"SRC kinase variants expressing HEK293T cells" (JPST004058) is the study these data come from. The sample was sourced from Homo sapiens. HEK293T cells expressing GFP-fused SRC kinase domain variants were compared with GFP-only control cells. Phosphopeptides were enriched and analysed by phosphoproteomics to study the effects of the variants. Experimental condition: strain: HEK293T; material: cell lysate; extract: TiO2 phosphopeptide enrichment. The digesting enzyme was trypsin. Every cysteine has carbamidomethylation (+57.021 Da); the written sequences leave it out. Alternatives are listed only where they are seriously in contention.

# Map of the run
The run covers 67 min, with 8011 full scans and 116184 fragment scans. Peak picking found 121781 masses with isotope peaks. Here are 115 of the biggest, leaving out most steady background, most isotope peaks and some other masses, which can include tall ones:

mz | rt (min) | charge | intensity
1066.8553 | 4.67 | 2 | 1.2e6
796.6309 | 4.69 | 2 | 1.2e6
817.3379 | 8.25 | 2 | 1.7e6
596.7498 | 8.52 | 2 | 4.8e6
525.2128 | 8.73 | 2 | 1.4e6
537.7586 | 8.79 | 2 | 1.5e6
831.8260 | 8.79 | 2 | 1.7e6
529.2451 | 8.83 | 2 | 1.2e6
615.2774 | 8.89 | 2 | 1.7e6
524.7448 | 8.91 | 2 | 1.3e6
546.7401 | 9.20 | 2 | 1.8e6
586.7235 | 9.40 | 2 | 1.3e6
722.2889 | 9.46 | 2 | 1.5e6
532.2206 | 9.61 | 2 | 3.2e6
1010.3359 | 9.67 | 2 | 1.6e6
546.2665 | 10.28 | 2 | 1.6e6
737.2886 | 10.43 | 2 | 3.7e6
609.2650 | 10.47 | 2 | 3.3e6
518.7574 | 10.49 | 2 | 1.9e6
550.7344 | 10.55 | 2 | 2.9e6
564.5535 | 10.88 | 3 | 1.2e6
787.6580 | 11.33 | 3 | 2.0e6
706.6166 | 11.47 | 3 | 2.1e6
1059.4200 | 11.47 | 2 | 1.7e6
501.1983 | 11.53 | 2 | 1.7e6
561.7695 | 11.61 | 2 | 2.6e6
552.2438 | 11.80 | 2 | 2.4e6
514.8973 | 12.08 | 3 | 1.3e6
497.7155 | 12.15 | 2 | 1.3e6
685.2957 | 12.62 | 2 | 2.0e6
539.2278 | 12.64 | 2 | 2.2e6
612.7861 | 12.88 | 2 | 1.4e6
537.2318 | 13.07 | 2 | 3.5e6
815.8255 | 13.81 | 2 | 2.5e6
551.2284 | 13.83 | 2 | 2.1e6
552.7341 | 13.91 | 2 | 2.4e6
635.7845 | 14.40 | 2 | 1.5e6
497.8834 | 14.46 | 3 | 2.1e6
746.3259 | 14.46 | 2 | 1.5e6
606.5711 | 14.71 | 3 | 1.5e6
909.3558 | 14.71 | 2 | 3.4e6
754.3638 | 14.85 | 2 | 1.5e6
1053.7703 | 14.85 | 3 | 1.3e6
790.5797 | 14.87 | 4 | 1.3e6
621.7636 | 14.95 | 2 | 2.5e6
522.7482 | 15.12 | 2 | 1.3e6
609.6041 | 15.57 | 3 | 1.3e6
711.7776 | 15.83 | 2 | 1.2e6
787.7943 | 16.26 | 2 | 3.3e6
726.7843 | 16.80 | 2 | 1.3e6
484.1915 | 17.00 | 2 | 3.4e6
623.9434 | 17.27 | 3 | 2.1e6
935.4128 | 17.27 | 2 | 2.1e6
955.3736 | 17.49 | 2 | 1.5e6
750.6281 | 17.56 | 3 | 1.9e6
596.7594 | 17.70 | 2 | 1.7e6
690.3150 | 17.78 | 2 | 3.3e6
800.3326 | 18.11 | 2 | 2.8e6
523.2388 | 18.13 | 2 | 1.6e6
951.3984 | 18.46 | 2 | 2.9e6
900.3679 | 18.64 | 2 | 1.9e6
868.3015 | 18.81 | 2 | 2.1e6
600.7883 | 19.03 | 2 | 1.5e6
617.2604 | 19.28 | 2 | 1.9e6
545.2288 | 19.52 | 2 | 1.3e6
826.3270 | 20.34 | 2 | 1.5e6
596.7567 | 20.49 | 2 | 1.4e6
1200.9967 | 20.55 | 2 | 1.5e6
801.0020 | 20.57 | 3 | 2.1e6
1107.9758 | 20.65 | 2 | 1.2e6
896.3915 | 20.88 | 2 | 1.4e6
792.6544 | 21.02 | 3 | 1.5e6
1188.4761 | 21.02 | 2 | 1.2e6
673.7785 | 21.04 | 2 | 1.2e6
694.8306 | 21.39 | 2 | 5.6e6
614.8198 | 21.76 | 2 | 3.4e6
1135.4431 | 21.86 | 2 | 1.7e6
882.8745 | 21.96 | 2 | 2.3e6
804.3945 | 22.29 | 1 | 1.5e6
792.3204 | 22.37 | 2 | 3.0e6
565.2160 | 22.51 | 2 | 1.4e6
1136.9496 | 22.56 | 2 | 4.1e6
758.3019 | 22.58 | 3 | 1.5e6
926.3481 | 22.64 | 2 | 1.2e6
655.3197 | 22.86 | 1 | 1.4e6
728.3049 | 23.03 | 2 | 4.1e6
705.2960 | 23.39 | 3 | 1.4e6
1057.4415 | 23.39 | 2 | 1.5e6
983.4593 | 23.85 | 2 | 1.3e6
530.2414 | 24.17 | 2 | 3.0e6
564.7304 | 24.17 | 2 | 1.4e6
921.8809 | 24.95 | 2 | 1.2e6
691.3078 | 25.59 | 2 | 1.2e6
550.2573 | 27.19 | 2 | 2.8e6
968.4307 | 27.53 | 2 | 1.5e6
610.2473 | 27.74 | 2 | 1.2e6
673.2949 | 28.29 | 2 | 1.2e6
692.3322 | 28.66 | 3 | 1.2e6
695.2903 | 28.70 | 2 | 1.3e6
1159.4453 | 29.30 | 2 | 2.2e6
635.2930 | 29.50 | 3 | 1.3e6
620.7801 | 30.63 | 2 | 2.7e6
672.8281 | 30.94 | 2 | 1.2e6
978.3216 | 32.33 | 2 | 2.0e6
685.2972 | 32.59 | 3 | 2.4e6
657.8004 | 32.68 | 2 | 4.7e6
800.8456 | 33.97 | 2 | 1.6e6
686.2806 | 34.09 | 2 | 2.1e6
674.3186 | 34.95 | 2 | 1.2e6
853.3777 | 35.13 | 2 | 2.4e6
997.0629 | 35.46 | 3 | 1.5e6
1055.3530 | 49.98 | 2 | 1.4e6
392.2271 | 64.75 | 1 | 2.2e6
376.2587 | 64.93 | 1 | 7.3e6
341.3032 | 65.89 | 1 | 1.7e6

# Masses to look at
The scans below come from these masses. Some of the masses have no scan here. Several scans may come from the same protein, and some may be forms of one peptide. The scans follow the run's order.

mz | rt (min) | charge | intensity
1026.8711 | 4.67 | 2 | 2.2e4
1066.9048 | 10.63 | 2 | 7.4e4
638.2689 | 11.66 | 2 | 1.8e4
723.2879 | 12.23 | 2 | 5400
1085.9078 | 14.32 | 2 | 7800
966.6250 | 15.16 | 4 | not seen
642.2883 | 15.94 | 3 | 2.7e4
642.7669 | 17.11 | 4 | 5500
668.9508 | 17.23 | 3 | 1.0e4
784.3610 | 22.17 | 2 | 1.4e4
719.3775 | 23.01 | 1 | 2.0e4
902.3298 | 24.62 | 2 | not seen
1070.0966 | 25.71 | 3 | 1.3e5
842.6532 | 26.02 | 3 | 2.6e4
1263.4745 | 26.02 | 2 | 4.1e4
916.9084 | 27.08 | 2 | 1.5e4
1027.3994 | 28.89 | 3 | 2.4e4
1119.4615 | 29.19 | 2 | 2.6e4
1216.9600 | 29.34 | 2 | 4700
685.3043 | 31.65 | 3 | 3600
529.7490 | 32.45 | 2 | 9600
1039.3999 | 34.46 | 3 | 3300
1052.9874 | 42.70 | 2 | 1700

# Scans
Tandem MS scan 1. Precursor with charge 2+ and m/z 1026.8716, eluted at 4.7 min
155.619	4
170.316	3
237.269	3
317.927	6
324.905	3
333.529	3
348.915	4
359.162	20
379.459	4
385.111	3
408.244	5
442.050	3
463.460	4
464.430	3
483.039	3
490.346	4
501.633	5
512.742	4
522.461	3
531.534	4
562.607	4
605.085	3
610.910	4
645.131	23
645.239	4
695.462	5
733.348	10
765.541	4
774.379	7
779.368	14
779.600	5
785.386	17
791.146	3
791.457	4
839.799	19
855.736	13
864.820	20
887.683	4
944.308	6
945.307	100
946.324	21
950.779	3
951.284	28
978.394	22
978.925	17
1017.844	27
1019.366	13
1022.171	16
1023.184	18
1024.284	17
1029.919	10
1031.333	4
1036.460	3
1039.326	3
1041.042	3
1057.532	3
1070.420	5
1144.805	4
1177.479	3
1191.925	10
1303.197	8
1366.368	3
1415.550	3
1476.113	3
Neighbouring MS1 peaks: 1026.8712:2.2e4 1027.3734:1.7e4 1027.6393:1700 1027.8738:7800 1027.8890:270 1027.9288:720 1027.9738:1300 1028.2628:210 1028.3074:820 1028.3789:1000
Leading candidate: DDSHS[Phospho]AEDSEDEKEDHK 30%; DDSHSAEDS[Phospho]EDEKEDHK 20%; DDS[Phospho]HSAEDSEDEKEDHK 10%
The doubt is over which residue is modified.
Source protein: Nuclear ubiquitous casein and cyclin-dependent kinase substrate 1 (NUCKS1, Q9H1E3), if the peptide is right
Annotated peaks under the best match: 785.386 (y6+), 945.307 (b16-NH3++), 1017.844 (precursor-H2O++), 1024.284 (b9+)

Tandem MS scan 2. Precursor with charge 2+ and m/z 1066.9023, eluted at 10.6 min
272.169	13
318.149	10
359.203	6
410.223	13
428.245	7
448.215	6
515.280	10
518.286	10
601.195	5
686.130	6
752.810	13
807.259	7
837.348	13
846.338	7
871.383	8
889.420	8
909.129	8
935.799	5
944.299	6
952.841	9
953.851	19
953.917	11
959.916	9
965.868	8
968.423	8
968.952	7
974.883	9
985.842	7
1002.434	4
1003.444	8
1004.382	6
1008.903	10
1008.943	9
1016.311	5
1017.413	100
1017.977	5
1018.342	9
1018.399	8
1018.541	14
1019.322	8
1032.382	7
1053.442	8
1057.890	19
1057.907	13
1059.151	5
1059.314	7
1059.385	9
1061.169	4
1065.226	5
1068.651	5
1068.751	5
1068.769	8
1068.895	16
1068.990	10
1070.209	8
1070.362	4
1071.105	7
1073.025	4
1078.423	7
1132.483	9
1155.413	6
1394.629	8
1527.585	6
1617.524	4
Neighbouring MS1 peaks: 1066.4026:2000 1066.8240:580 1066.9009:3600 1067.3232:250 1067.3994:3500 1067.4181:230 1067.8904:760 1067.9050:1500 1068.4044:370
Leading candidate: not identified

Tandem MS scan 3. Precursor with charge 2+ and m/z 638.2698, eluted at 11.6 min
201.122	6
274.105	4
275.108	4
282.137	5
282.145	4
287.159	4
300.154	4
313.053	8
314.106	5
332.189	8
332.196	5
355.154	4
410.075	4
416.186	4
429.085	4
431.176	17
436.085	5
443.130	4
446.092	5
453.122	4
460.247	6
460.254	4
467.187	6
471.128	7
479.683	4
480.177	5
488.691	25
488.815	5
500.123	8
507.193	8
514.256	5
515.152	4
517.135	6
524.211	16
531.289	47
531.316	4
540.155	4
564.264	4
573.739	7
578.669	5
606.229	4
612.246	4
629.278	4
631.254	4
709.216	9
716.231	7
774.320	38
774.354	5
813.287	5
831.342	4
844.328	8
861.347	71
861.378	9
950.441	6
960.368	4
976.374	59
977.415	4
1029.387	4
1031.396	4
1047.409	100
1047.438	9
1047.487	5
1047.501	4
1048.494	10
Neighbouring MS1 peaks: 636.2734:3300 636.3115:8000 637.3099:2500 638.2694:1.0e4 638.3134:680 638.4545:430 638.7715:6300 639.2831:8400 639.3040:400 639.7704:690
Leading candidate: EVADSY[Phospho]AQNAK 99%
Source protein: STING ER exit protein (STEEP1, Q9H5V9)
Annotated peaks: 201.122 (a2+), 274.105 (internal ADS), 282.145 (b3-H2O+), 300.154 (b3+), 332.196 (y3+), 431.176 (y7++), 443.130 (internal Y[Phospho]AQ), 446.092 (internal DSY[Phospho]), 460.254 (y4+), 479.683 (y8-H2O++), 480.177 (y8-NH3++), 488.691 (y8++), 514.256 (y5-NH3+), 517.135 (internal ADSY[Phospho]), 524.211 (y9++), 531.289 (y5+), 573.739 (y10++), 774.320 (y6+), 844.328 (y7-NH3+), 861.347 (y7+), 976.374 (y8+), 1029.387 (y9-H2O+), 1047.409 (y9+)

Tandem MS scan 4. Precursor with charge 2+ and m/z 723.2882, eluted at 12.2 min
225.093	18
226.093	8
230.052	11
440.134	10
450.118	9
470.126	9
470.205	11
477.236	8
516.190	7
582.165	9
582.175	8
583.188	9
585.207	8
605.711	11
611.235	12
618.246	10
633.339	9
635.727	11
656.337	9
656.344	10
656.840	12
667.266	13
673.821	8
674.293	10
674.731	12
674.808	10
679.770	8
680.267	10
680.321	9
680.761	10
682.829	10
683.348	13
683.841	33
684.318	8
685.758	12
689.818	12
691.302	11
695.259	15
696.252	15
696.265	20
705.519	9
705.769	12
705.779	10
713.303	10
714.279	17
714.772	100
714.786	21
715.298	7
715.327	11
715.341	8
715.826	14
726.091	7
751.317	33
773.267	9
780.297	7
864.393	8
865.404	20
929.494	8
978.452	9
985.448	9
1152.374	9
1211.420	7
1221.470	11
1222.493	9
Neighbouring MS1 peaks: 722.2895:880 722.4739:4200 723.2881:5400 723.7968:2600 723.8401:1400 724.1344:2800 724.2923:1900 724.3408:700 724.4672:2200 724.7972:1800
Leading candidate: SHY[Phospho]NINCNSTR 99%
Source protein: Protein diaphanous homolog 3 (DIAPH3, Q9NSV4)
Annotated peaks: 440.134 (a3+), 450.118 (b3-H2O+), 477.236 (y4+), 582.175 (b4+), 585.207 (internal Y[Phospho]NIN), 611.235 (y9++), 674.293 (precursor-H3PO4++), 679.770 (y10++), 680.267 (y10++ 13C), 695.259 (b5+), 714.279 (precursor-H2O++), 714.772 (precursor-NH3++), 714.786 (precursor-H2O++ 13C), 751.317 (y6+), 864.393 (y7+), 978.452 (y8+), 1152.374 (b9-H2O+), 1221.470 (y9+)

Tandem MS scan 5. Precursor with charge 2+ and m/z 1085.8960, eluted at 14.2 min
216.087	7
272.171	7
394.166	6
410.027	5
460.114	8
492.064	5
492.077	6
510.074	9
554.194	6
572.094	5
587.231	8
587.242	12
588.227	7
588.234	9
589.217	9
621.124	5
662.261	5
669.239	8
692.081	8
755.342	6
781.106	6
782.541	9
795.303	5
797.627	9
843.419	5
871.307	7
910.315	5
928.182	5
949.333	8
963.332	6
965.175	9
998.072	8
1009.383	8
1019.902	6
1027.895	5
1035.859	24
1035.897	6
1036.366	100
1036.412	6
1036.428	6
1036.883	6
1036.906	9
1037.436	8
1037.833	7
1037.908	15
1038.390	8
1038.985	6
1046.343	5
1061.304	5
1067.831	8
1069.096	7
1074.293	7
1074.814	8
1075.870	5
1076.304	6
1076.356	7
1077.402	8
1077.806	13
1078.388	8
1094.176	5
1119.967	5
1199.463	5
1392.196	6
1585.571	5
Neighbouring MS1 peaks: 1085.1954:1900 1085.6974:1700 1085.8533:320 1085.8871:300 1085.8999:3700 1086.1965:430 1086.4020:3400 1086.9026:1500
Leading candidate: EQEAEPEEQEEDSSS[Phospho]DPR 35%; EQEAEPEEQEEDS[Phospho]SSDPR 15%; EQEAEPEEQEEDSS[Phospho]SDPR 10%
The doubt is over which residue is modified.
Source protein: Microfibrillar-associated protein 1 (MFAP1, P55081), if the peptide is right
Annotated peaks under the best match: 272.171 (y2+), 554.194 (y4+), 587.231 (b5+), 795.303 (b7-H2O+), 1036.906 (precursor-H3PO4++), 1077.402 (precursor-NH3++), 1199.463 (b10+)

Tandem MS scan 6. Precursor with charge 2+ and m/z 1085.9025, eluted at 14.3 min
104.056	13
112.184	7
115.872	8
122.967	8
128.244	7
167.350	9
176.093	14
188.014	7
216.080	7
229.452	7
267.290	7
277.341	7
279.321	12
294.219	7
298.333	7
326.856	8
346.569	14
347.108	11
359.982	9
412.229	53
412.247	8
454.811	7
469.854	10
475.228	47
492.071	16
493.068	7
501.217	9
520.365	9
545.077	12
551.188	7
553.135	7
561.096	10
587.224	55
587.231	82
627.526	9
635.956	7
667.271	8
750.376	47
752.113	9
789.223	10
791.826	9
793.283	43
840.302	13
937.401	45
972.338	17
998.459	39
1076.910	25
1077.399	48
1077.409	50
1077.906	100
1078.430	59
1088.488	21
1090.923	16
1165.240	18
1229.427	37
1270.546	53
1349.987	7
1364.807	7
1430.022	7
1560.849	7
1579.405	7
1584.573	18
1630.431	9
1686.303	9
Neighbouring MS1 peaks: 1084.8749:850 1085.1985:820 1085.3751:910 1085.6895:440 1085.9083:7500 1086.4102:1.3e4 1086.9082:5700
Leading candidate: EQEAEPEEQEEDS[Phospho]SSDPR 30%; EQEAEPEEQEEDSS[Phospho]SDPR 15%; EQEAEPEEQEEDSSS[Phospho]DPR 10%
The doubt is over which residue is modified.
Source protein: Microfibrillar-associated protein 1 (MFAP1, P55081), if the peptide is right
Annotated peaks under the best match: 551.188 (y9++), 587.231 (b5+), 972.338 (y8+), 1076.910 (precursor-H2O++), 1077.399 (precursor-NH3++), 1077.409 (precursor-H2O++ 13C), 1077.906 (precursor-H2O++ 13C2), 1229.427 (y10+), 1584.573 (y13+)

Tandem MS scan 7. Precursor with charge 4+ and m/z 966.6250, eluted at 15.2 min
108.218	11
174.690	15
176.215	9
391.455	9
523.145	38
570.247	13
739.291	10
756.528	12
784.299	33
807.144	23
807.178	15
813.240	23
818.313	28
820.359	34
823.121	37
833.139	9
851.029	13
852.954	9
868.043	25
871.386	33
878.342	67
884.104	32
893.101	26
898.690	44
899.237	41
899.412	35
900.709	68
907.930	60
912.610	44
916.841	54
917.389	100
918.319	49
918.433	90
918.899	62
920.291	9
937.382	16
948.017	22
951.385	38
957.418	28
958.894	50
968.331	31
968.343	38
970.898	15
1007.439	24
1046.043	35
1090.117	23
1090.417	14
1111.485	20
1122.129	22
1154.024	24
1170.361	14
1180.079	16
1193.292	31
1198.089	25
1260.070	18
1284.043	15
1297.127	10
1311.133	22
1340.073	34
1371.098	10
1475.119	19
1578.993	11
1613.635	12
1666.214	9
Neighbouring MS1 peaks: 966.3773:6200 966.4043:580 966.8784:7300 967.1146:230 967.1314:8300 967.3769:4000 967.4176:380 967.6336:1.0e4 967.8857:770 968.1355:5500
Leading candidate: no reliable match

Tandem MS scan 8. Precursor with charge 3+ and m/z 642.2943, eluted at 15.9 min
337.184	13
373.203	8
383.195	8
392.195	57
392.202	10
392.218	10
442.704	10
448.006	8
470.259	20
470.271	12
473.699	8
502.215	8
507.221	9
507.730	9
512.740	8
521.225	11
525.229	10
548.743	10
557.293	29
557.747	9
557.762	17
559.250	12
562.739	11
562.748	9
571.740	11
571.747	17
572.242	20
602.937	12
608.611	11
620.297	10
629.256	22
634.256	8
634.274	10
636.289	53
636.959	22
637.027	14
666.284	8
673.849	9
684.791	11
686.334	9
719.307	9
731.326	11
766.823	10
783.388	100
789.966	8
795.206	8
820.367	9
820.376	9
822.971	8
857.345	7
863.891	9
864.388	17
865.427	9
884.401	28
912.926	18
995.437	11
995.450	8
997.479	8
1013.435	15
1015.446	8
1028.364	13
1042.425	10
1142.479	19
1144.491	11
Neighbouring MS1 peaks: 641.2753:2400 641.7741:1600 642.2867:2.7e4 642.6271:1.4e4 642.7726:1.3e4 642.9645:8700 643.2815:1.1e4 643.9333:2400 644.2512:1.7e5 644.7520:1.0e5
Leading candidate: TPSPKEEDEEPESPPEK 99%
Source protein: Nuclear ubiquitous casein and cyclin-dependent kinase substrate 1 (NUCKS1, Q9H1E3)
Annotated peaks: 373.203 (y3+), 383.195 (b4+), 392.195 (y7++), 442.704 (b8++), 470.259 (y4+), 502.215 (internal KEED), 507.221 (b9++), 557.293 (y5+), 562.739 (b10-H2O++), 571.747 (b10++), 608.611 (y16+++), 634.274 (y11-H2O++), 636.289 (precursor-H2O+++), 684.791 (b12++), 686.334 (y6+), 719.307 (b13-H2O++), 783.388 (y7+), 820.367 (y14++), 863.891 (y15++), 864.388 (y15++ 13C), 884.401 (b8+), 995.437 (b9-H2O+), 1013.435 (b9+), 1142.479 (b10+)

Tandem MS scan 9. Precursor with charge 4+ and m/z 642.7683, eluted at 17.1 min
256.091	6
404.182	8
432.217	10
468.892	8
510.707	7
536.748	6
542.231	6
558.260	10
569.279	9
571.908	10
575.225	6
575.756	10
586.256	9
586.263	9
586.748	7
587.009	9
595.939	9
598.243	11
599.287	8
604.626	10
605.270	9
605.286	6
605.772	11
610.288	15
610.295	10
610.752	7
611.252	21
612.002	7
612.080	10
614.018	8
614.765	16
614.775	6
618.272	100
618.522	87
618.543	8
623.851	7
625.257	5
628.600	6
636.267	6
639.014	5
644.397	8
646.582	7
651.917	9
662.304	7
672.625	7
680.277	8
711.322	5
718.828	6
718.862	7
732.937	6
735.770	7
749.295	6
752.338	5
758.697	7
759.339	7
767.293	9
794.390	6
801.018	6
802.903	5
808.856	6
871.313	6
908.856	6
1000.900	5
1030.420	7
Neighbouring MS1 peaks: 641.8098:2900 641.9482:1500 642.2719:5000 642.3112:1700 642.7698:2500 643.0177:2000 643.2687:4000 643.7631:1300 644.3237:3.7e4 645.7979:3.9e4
Leading candidate: AGSEKDDDS[Phospho]FNLHNSNSTHQER 35%; AGS[Phospho]EKDDDSFNLHNSNSTHQER 25%
The doubt is over which residue is modified.
Source protein: Vasculin (GPBP1, Q86WP2), if the peptide is right
Annotated peaks under the best match: 432.217 (y3+), 536.748 (y9++), 569.279 (y4+), 605.270 (y10++), 605.772 (y10++ 13C), 610.752 (y20++++), 618.272 (precursor-H3PO4++++), 618.522 (precursor-H3PO4++++ 13C), 718.828 (y12++)

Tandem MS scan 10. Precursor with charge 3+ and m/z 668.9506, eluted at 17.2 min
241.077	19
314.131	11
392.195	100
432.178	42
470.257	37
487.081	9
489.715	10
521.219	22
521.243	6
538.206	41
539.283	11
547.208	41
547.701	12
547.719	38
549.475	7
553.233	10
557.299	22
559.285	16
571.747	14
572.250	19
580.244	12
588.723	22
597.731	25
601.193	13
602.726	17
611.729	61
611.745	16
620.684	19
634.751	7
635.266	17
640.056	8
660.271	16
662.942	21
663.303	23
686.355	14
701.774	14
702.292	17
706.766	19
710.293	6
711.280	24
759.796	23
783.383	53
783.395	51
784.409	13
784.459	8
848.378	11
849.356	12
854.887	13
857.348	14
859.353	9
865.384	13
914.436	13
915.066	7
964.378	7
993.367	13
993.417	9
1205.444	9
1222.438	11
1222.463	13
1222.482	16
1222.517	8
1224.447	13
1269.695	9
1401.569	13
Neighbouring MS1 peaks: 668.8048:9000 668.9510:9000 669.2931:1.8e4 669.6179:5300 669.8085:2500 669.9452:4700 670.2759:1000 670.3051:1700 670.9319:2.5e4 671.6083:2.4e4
Compared with scan 8, the neutral mass is about 79.97 Da heavier. The peaks in common include that scan's y4+, y5+, y7+ and y7++. Moved by the same mass, divided by the ion's charge: that scan's b8+ to 964.378, b9++ to 547.208, b10+ to 1222.463, b10++ to 611.729, y16+++ to 635.266.
Leading candidate: TPS[Phospho]PKEEDEEPESPPEK 80%; T[Phospho]PSPKEEDEEPESPPEK 10%
The doubt is over which residue is modified.
Source protein: Nuclear ubiquitous casein and cyclin-dependent kinase substrate 1 (NUCKS1, Q9H1E3)
Annotated peaks under the best match: 392.195 (y7++), 470.257 (y4+), 521.243 (y9++), 538.206 (b9-H2O++), 539.283 (y5-H2O+), 547.208 (b9++), 557.299 (y5+), 602.726 (b10-H2O++), 611.729 (b10++), 634.751 (y11-NH3++), 635.266 (y16+++), 662.942 (precursor-H2O+++), 702.292 (b6-H2O+), 783.383 (y7+), 854.887 (y15-H3PO4++), 964.378 (b8+), 1205.444 (b10-NH3+), 1222.463 (b10+)

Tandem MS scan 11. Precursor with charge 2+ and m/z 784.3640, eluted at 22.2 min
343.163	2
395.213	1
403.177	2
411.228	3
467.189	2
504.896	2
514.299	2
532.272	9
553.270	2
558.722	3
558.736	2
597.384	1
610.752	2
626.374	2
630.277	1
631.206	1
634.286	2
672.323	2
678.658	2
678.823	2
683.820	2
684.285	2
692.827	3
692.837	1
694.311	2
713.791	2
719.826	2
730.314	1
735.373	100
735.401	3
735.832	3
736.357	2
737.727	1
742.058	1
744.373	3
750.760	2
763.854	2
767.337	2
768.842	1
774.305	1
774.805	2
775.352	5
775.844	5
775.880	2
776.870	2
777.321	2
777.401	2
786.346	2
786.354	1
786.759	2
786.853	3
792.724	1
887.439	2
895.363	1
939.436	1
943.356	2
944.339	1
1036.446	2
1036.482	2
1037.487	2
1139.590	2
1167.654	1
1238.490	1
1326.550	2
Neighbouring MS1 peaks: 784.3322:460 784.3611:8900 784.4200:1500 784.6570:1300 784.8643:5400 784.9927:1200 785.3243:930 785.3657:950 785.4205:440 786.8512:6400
Leading candidate: LQNRIS[Phospho]EDVEER 90%
Source protein: Microfibrillar-associated protein 1 (MFAP1, P55081)
Annotated peaks: 532.272 (y4+), 630.277 (y5-NH3+), 678.823 (y11-H3PO4++), 735.373 (precursor-H3PO4++), 775.352 (precursor-H2O++), 775.844 (precursor-NH3++), 943.356 (y7+), 1036.446 (b8+), 1326.550 (y10+)

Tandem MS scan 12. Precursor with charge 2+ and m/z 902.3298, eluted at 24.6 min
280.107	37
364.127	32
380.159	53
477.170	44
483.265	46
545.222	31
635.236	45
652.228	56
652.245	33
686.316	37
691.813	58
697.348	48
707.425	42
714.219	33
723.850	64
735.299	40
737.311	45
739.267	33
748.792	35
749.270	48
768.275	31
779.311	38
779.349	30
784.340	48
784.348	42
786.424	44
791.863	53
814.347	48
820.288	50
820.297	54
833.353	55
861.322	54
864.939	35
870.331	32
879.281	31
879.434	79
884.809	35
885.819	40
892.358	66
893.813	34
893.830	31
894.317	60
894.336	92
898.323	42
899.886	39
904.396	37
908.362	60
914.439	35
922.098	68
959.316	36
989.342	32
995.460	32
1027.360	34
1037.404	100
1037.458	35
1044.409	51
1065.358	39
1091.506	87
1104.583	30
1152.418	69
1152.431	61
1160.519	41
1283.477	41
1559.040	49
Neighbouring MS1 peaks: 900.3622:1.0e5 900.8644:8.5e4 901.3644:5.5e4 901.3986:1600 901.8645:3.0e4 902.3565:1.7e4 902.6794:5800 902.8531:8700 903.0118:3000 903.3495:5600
Leading candidate: FCNTEDEETM[Oxidation]Y[Phospho]LR 90%
Source protein: STING ER exit protein (STEEP1, Q9H5V9)
Annotated peaks: 280.107 (a2+), 652.245 (b5+), 748.792 (y11++), 749.270 (b6-H2O+), 779.311 (y5+), 820.288 (y12-NH3++), 879.281 (b7-NH3+), 893.813 (precursor-NH3++), 894.317 (precursor-NH3++ 13C), 908.362 (y6+), 1037.404 (y7+), 1152.431 (y8+)

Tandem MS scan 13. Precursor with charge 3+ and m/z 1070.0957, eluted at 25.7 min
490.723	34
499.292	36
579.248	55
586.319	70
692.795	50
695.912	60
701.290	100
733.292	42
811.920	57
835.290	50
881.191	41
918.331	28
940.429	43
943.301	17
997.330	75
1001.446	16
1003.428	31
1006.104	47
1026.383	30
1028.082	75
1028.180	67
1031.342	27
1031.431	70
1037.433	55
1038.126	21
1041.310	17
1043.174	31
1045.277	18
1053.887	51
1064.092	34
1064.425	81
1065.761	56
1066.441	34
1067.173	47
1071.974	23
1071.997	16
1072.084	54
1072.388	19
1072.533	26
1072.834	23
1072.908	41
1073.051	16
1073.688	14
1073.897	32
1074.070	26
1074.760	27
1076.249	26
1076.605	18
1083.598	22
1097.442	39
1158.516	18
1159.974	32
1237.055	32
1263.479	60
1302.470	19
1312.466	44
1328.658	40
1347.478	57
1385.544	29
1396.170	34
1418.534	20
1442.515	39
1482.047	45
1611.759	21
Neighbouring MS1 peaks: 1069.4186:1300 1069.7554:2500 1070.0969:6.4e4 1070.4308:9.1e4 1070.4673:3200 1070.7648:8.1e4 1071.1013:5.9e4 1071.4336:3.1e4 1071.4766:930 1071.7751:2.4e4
Leading candidate: KVVDYSQFQES[Phospho]DDADEDY[Phospho]GRDSGPPTK 25%; KVVDY[Phospho]SQFQESDDADEDY[Phospho]GRDSGPPTK 20%; KVVDYS[Phospho]QFQESDDADEDY[Phospho]GRDSGPPTK 15%
The doubt is over which residue is modified.
Source protein: Nuclear ubiquitous casein and cyclin-dependent kinase substrate 1 (NUCKS1, Q9H1E3), if the peptide is right
Annotated peaks under the best match: 499.292 (y5+), 579.248 (y10++), 586.319 (y6+), 701.290 (y12++), 1026.383 (b17++), 1037.433 (precursor-H3PO4+++), 1064.092 (precursor-H2O+++), 1064.425 (precursor-NH3+++), 1072.388 (y19-H3PO4++), 1302.470 (y22++), 1482.047 (y25-H2O++)

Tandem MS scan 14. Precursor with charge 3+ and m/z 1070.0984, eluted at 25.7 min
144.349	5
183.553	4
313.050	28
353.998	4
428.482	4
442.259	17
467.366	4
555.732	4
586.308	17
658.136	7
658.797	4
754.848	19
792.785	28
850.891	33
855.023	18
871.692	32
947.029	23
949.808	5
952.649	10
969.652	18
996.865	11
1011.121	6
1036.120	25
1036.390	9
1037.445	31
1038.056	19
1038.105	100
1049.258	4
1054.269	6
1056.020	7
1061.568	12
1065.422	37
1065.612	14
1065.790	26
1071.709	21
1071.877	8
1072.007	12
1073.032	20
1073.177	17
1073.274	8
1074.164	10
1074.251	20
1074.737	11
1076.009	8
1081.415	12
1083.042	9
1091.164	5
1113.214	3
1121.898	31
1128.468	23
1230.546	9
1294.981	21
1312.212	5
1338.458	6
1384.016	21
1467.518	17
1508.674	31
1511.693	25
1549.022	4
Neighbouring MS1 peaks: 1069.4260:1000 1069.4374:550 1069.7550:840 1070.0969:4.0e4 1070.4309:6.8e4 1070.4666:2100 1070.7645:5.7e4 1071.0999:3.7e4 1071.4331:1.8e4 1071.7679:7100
Leading candidate: KVVDY[Phospho]SQFQESDDADEDY[Phospho]GRDSGPPTK 45%; KVVDYS[Phospho]QFQESDDADEDY[Phospho]GRDSGPPTK 5%
The doubt is over which residue is modified.
Source protein: Nuclear ubiquitous casein and cyclin-dependent kinase substrate 1 (NUCKS1, Q9H1E3), if the peptide is right
Annotated peaks under the best match: 442.259 (b4+), 586.308 (y6+), 1037.445 (precursor-H3PO4+++), 1081.415 (y19++), 1384.016 (b23++)

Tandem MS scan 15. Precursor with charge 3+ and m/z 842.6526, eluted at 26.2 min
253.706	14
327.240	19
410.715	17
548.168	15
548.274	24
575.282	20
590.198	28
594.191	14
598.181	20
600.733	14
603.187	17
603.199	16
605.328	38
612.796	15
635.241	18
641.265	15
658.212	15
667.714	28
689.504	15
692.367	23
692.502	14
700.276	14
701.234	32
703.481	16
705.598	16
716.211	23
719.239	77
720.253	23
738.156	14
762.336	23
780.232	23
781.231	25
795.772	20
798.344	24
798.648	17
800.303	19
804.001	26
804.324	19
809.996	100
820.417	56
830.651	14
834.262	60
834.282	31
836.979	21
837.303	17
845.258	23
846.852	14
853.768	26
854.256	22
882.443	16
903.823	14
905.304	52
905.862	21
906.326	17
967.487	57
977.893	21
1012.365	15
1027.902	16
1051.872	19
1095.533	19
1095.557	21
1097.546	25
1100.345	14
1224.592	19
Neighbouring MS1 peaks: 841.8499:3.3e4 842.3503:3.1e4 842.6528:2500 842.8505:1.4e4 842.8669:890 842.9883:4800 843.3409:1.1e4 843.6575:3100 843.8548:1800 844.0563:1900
Leading candidate: KVVDYSQFQES[Phospho]DDADEDY[Phospho]GR 99%
Source protein: Nuclear ubiquitous casein and cyclin-dependent kinase substrate 1 (NUCKS1, Q9H1E3)
Annotated peaks: 327.240 (b3+), 410.715 (b7++), 548.274 (b9++), 590.198 (y4+), 605.328 (b5+), 612.796 (b10++), 692.367 (b6+), 701.234 (y5-H2O+), 716.211 (y11++), 719.239 (y5+), 762.336 (b13-H3PO4++), 780.232 (y12++), 809.996 (precursor-H3PO4+++), 820.417 (b7+), 834.262 (y6+), 836.979 (precursor-NH3+++), 845.258 (y13-NH3++), 846.852 (b14++), 853.768 (y13++), 905.304 (y7+), 967.487 (b8+), 1095.557 (b9+), 1100.345 (y17++), 1224.592 (b10+)

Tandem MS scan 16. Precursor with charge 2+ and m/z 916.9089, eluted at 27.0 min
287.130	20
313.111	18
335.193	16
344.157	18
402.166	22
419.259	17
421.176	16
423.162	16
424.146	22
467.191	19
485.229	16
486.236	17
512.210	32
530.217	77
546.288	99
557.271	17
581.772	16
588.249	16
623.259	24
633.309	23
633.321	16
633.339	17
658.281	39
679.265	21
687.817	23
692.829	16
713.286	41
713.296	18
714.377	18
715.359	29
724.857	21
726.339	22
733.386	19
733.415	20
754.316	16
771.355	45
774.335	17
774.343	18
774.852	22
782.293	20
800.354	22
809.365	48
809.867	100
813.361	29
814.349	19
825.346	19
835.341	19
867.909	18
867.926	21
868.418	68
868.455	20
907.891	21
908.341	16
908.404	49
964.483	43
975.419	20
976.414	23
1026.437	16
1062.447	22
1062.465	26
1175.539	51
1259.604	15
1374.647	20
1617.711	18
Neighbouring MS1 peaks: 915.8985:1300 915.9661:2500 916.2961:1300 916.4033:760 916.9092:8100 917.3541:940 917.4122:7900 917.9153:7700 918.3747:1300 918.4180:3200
Leading candidate: SQAN[Deamidated]GAGALSY[Phospho]VSPNTSK 55%
Source protein: Poly(A)-specific ribonuclease PARN (PARN, O95453), if the peptide is right
Annotated peaks: 287.130 (b3+), 335.193 (y3+), 402.166 (b4+), 512.210 (b6-H2O+), 530.217 (b6+), 546.288 (y5+), 633.321 (y6+), 658.281 (b8+), 687.817 (y13++), 714.377 (y7-H2O+), 715.359 (y7-NH3+), 771.355 (b9+), 800.354 (y16-H2O++), 809.365 (y16++), 867.926 (precursor-H3PO4++), 907.891 (precursor-H2O++), 908.404 (precursor-NH3++), 975.419 (y8+), 1062.447 (y9+), 1175.539 (y10+), 1374.647 (y13+), 1617.711 (y16+)

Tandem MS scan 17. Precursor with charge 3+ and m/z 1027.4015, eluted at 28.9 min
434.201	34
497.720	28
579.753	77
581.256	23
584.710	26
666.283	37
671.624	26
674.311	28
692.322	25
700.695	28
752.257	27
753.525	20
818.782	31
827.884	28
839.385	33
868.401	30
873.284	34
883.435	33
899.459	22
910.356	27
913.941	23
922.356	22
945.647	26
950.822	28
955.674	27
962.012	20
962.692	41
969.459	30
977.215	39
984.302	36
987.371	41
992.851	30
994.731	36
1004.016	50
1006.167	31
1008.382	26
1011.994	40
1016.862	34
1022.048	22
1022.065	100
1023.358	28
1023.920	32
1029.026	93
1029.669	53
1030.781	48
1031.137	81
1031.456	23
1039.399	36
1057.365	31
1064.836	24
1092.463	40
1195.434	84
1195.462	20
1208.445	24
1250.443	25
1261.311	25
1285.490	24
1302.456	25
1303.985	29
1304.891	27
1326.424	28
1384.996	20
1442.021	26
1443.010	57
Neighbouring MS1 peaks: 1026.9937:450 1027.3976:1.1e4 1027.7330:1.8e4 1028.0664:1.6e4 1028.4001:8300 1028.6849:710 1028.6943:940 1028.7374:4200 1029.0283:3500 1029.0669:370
Leading candidate: VVDYSQFQESDDADEDY[Phospho]GRDS[Phospho]GPPTK 50%; VVDYSQFQESDDADEDY[Phospho]GRDSGPPT[Phospho]K 25%; VVDYSQFQES[Phospho]DDADEDYGRDS[Phospho]GPPTK 5%
The doubt is over which residue is modified.
Source protein: Nuclear ubiquitous casein and cyclin-dependent kinase substrate 1 (NUCKS1, Q9H1E3), if the peptide is right
Annotated peaks under the best match: 497.720 (y9++), 666.283 (y6+), 674.311 (b6-H2O+), 692.322 (b6+), 839.385 (b7+), 992.851 (y17++), 994.731 (precursor-H3PO4+++), 1008.382 (y18-H3PO4++), 1057.365 (y18++), 1250.443 (y21-NH3++)

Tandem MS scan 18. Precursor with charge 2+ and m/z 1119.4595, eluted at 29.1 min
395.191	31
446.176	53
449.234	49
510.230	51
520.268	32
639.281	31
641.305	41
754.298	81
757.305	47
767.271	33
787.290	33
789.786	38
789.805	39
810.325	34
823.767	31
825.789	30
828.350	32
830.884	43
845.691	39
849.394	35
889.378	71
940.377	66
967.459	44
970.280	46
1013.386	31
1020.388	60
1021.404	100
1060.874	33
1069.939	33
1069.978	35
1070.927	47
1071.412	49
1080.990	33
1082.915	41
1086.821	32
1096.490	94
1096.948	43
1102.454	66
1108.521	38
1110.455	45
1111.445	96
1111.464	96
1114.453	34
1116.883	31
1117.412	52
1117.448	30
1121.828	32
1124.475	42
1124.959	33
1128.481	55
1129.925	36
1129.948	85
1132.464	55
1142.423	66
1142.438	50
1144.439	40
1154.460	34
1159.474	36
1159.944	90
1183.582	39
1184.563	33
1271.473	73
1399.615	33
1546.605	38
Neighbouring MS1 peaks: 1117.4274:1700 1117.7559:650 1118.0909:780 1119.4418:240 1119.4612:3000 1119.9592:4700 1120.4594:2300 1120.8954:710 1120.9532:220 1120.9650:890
Leading candidate: VVDYSQFQESDDADEDYGR 99%
Source protein: Nuclear ubiquitous casein and cyclin-dependent kinase substrate 1 (NUCKS1, Q9H1E3)
Annotated peaks: 510.230 (y4+), 639.281 (y5+), 754.298 (y6+), 940.377 (y8+), 967.459 (b8+), 1020.388 (y17++), 1069.939 (y18++), 1096.490 (b9+), 1110.455 (precursor-H2O++), 1142.423 (y10+), 1271.473 (y11+), 1546.605 (y13+)

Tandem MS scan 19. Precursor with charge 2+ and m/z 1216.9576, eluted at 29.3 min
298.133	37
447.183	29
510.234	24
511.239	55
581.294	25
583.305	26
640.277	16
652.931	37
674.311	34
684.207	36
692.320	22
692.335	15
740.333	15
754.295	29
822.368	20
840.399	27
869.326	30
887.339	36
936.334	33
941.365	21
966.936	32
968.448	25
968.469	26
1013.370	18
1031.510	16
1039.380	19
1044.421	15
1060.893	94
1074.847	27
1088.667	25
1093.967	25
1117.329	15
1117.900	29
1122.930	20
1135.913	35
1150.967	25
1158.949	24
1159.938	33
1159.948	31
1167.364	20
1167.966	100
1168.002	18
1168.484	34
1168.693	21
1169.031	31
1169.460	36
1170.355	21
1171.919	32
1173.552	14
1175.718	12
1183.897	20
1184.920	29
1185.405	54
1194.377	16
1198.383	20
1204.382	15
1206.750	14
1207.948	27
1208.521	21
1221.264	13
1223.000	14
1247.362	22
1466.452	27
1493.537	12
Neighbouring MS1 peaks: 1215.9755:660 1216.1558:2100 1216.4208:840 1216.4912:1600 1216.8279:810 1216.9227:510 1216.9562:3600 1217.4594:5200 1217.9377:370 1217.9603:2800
Leading candidate: VVDYSQFQES[Phospho]DDADEDYGRD 75%
Source protein: Nuclear ubiquitous casein and cyclin-dependent kinase substrate 1 (NUCKS1, Q9H1E3), if the peptide is right
Annotated peaks: 510.234 (y4+), 674.311 (b6-H2O+), 692.320 (b6+), 754.295 (y6+), 822.368 (b7-NH3+), 869.326 (y7+), 1167.966 (precursor-H3PO4++), 1207.948 (precursor-H2O++), 1466.452 (y12+), 1493.537 (b12+)

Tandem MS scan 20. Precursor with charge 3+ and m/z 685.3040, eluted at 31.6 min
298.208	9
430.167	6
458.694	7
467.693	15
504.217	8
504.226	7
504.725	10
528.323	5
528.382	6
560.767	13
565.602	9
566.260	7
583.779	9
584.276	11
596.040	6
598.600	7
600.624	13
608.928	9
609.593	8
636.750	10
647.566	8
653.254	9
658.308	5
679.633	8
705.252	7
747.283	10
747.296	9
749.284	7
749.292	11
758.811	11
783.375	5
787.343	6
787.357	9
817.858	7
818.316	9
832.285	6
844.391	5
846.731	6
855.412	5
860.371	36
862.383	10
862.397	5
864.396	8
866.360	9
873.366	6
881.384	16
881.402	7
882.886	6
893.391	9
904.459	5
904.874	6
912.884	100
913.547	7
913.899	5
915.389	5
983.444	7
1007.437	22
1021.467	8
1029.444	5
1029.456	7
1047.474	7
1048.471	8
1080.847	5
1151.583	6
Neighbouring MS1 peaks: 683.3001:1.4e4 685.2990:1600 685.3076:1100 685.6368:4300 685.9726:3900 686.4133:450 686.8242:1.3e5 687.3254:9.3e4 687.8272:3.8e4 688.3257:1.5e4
Leading candidate: TKPSDEEM[Oxidation]LFIY[Phospho]GHYK 60%; TKPSDEEM[Oxidation]LFIYGHY[Phospho]K 30%
The doubt is over which residue is modified.
Source protein: Acyl-CoA-binding protein (DBI, P07108)
Annotated peaks under the best match: 458.694 (b8-H2O++), 467.693 (b8++), 504.226 (y7++), 560.767 (y8++), 608.928 (y14+++), 658.308 (b6+), 679.633 (precursor-NH3+++), 747.283 (y5+), 787.343 (b7+), 860.371 (y6+), 912.884 (y14++), 1007.437 (y7+), 1029.456 (b9-H2O+), 1047.474 (b9+), 1048.471 (b9+ 13C)

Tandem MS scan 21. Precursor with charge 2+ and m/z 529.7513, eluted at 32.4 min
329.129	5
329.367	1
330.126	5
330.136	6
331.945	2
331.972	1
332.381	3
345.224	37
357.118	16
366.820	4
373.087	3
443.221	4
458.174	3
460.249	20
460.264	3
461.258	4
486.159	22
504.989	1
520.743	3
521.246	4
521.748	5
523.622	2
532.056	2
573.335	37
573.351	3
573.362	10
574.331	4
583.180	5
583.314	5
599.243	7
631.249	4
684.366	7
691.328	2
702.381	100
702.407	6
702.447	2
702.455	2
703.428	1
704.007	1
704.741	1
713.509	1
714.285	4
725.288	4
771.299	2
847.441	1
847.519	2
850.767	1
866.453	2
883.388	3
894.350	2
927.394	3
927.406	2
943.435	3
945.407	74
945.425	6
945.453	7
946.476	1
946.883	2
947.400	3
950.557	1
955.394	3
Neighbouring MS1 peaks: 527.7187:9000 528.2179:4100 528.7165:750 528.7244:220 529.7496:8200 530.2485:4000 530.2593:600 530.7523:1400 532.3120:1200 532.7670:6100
Leading candidate: LY[Phospho]ELDGLR 99%
Source protein: Ubiquitin carboxyl-terminal hydrolase isozyme L5 (UCHL5, Q9Y5K5)
Annotated peaks: 329.129 (a2+), 345.224 (y3+), 357.118 (b2+), 443.221 (y4-NH3+), 458.174 (a3+), 460.249 (y4+), 486.159 (b3+), 520.743 (precursor-H2O++), 521.246 (precursor-NH3++), 573.335 (y5+), 599.243 (b4+), 684.366 (y6-H2O+), 702.381 (y6+), 714.285 (b5+), 771.299 (b6+), 927.394 (y7-H2O+), 945.407 (y7+)

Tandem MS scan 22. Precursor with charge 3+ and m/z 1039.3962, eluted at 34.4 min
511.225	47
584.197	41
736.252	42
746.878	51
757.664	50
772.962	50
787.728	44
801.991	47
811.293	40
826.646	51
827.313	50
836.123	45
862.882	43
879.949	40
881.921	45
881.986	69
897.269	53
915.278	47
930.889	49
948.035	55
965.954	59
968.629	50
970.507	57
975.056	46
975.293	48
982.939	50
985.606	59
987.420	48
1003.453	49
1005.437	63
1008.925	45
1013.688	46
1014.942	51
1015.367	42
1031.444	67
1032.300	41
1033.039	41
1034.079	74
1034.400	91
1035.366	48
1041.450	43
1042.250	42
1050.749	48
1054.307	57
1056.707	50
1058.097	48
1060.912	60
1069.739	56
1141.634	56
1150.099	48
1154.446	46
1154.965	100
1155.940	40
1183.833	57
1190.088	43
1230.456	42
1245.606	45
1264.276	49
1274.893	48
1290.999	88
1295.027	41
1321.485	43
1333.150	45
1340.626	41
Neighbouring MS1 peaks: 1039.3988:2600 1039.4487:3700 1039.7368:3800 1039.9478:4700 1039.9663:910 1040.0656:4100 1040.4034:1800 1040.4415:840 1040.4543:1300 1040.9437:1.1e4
Leading candidate: EFMEDSAGEGATEFHDY[Phospho]EGGGIGEGEGMK 60%
Source protein: Midasin (MDN1, Q9NU22), if the peptide is right
Annotated peaks: 1035.366 (b10-H2O+), 1060.912 (y20++)

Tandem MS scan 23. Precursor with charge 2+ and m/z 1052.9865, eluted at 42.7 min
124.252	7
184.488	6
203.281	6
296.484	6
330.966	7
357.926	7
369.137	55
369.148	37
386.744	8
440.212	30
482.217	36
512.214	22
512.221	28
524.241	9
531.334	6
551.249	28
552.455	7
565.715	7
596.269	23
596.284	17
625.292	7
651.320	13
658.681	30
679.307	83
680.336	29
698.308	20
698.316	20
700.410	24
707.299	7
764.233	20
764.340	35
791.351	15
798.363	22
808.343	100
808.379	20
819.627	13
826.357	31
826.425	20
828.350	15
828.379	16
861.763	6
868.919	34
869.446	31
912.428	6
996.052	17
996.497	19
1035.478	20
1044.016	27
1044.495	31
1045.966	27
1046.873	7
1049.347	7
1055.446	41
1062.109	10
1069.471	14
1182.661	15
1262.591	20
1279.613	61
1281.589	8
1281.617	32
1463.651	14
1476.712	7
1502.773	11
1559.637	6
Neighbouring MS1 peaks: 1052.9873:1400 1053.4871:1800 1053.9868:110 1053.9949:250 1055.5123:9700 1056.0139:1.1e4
Leading candidate: [Gln->pyro-Glu]-QEQINTEPLEDTVLS[Phospho]PTK 65%; [Gln->pyro-Glu]-QEQINTEPLEDTVLSPT[Phospho]K 25%
The doubt is over which residue is modified.
Source protein: DNA-directed RNA polymerase I subunit RPA34 (POLR1G, O15446)
Annotated peaks under the best match: 369.137 (b3+), 482.217 (b4+), 512.214 (y4+), 596.269 (b5+), 625.292 (y5+), 679.307 (b6-H2O+), 798.363 (a7+), 808.343 (b7-H2O+), 808.379 (y7-NH3+), 826.357 (b7+), 868.919 (y15++), 1044.495 (precursor-NH3++), 1069.471 (y9+), 1262.591 (y11-NH3+), 1279.613 (y11+), 1463.651 (b13-NH3+)

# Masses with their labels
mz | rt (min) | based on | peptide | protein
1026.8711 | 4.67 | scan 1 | DDSHS[Phospho]AEDSEDEKEDHK (only a guess) | NUCKS1, if the peptide is right
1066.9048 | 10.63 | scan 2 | unknown | -
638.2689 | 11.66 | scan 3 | EVADSY[Phospho]AQNAK | STEEP1
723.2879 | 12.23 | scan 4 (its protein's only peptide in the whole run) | SHY[Phospho]NINCNSTR | DIAPH3 (rests on one peptide)
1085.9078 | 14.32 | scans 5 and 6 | EQEAEPEEQEEDSSS[Phospho]DPR (only a guess) | MFAP1, if the peptide is right
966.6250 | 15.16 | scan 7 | unknown | -
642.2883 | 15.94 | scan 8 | TPSPKEEDEEPESPPEK | NUCKS1
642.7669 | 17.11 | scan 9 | AGSEKDDDS[Phospho]FNLHNSNSTHQER (only a guess) | GPBP1, if the peptide is right
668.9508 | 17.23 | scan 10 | TPS[Phospho]PKEEDEEPESPPEK (site uncertain) | NUCKS1
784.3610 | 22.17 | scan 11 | LQNRIS[Phospho]EDVEER | MFAP1
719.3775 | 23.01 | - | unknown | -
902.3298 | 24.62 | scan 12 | FCNTEDEETM[Oxidation]Y[Phospho]LR | STEEP1
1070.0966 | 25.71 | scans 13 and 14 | KVVDY[Phospho]SQFQESDDADEDY[Phospho]GRDSGPPTK (only a guess) | NUCKS1, if the peptide is right
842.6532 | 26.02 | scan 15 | KVVDYSQFQES[Phospho]DDADEDY[Phospho]GR | NUCKS1
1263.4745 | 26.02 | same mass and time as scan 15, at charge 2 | KVVDYSQFQES[Phospho]DDADEDY[Phospho]GR | NUCKS1
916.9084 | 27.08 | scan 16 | SQAN[Deamidated]GAGALSY[Phospho]VSPNTSK (uncertain) | PARN, if the peptide is right
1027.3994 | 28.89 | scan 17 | VVDYSQFQESDDADEDY[Phospho]GRDS[Phospho]GPPTK (only a guess) | NUCKS1, if the peptide is right
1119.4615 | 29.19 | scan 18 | VVDYSQFQESDDADEDYGR | NUCKS1
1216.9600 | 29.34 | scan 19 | VVDYSQFQES[Phospho]DDADEDYGRD (uncertain) | NUCKS1, if the peptide is right
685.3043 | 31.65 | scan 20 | TKPSDEEM[Oxidation]LFIY[Phospho]GHYK (site uncertain) | DBI
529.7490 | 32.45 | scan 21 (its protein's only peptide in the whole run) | LY[Phospho]ELDGLR | UCHL5 (rests on one peptide)
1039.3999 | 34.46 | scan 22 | EFMEDSAGEGATEFHDY[Phospho]EGGGIGEGEGMK (uncertain) | MDN1, if the peptide is right
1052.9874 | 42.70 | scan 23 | [Gln->pyro-Glu]-QEQINTEPLEDTVLS[Phospho]PTK (site uncertain) | POLR1G

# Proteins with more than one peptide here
- Scans 3 and 12: 2 peptides of STING ER exit protein (STEEP1, Q9H5V9). These scans cover residues 68-80 and 173-183 of its 222 residues.
- Scans 8, 10, 15 and 18: 3 peptides of Nuclear ubiquitous casein and cyclin-dependent kinase substrate 1 (NUCKS1, Q9H1E3). These scans cover residues 9-28 and 202-218 of its 243 residues. Scans 1, 13, 14, 17 and 19 may belong here too.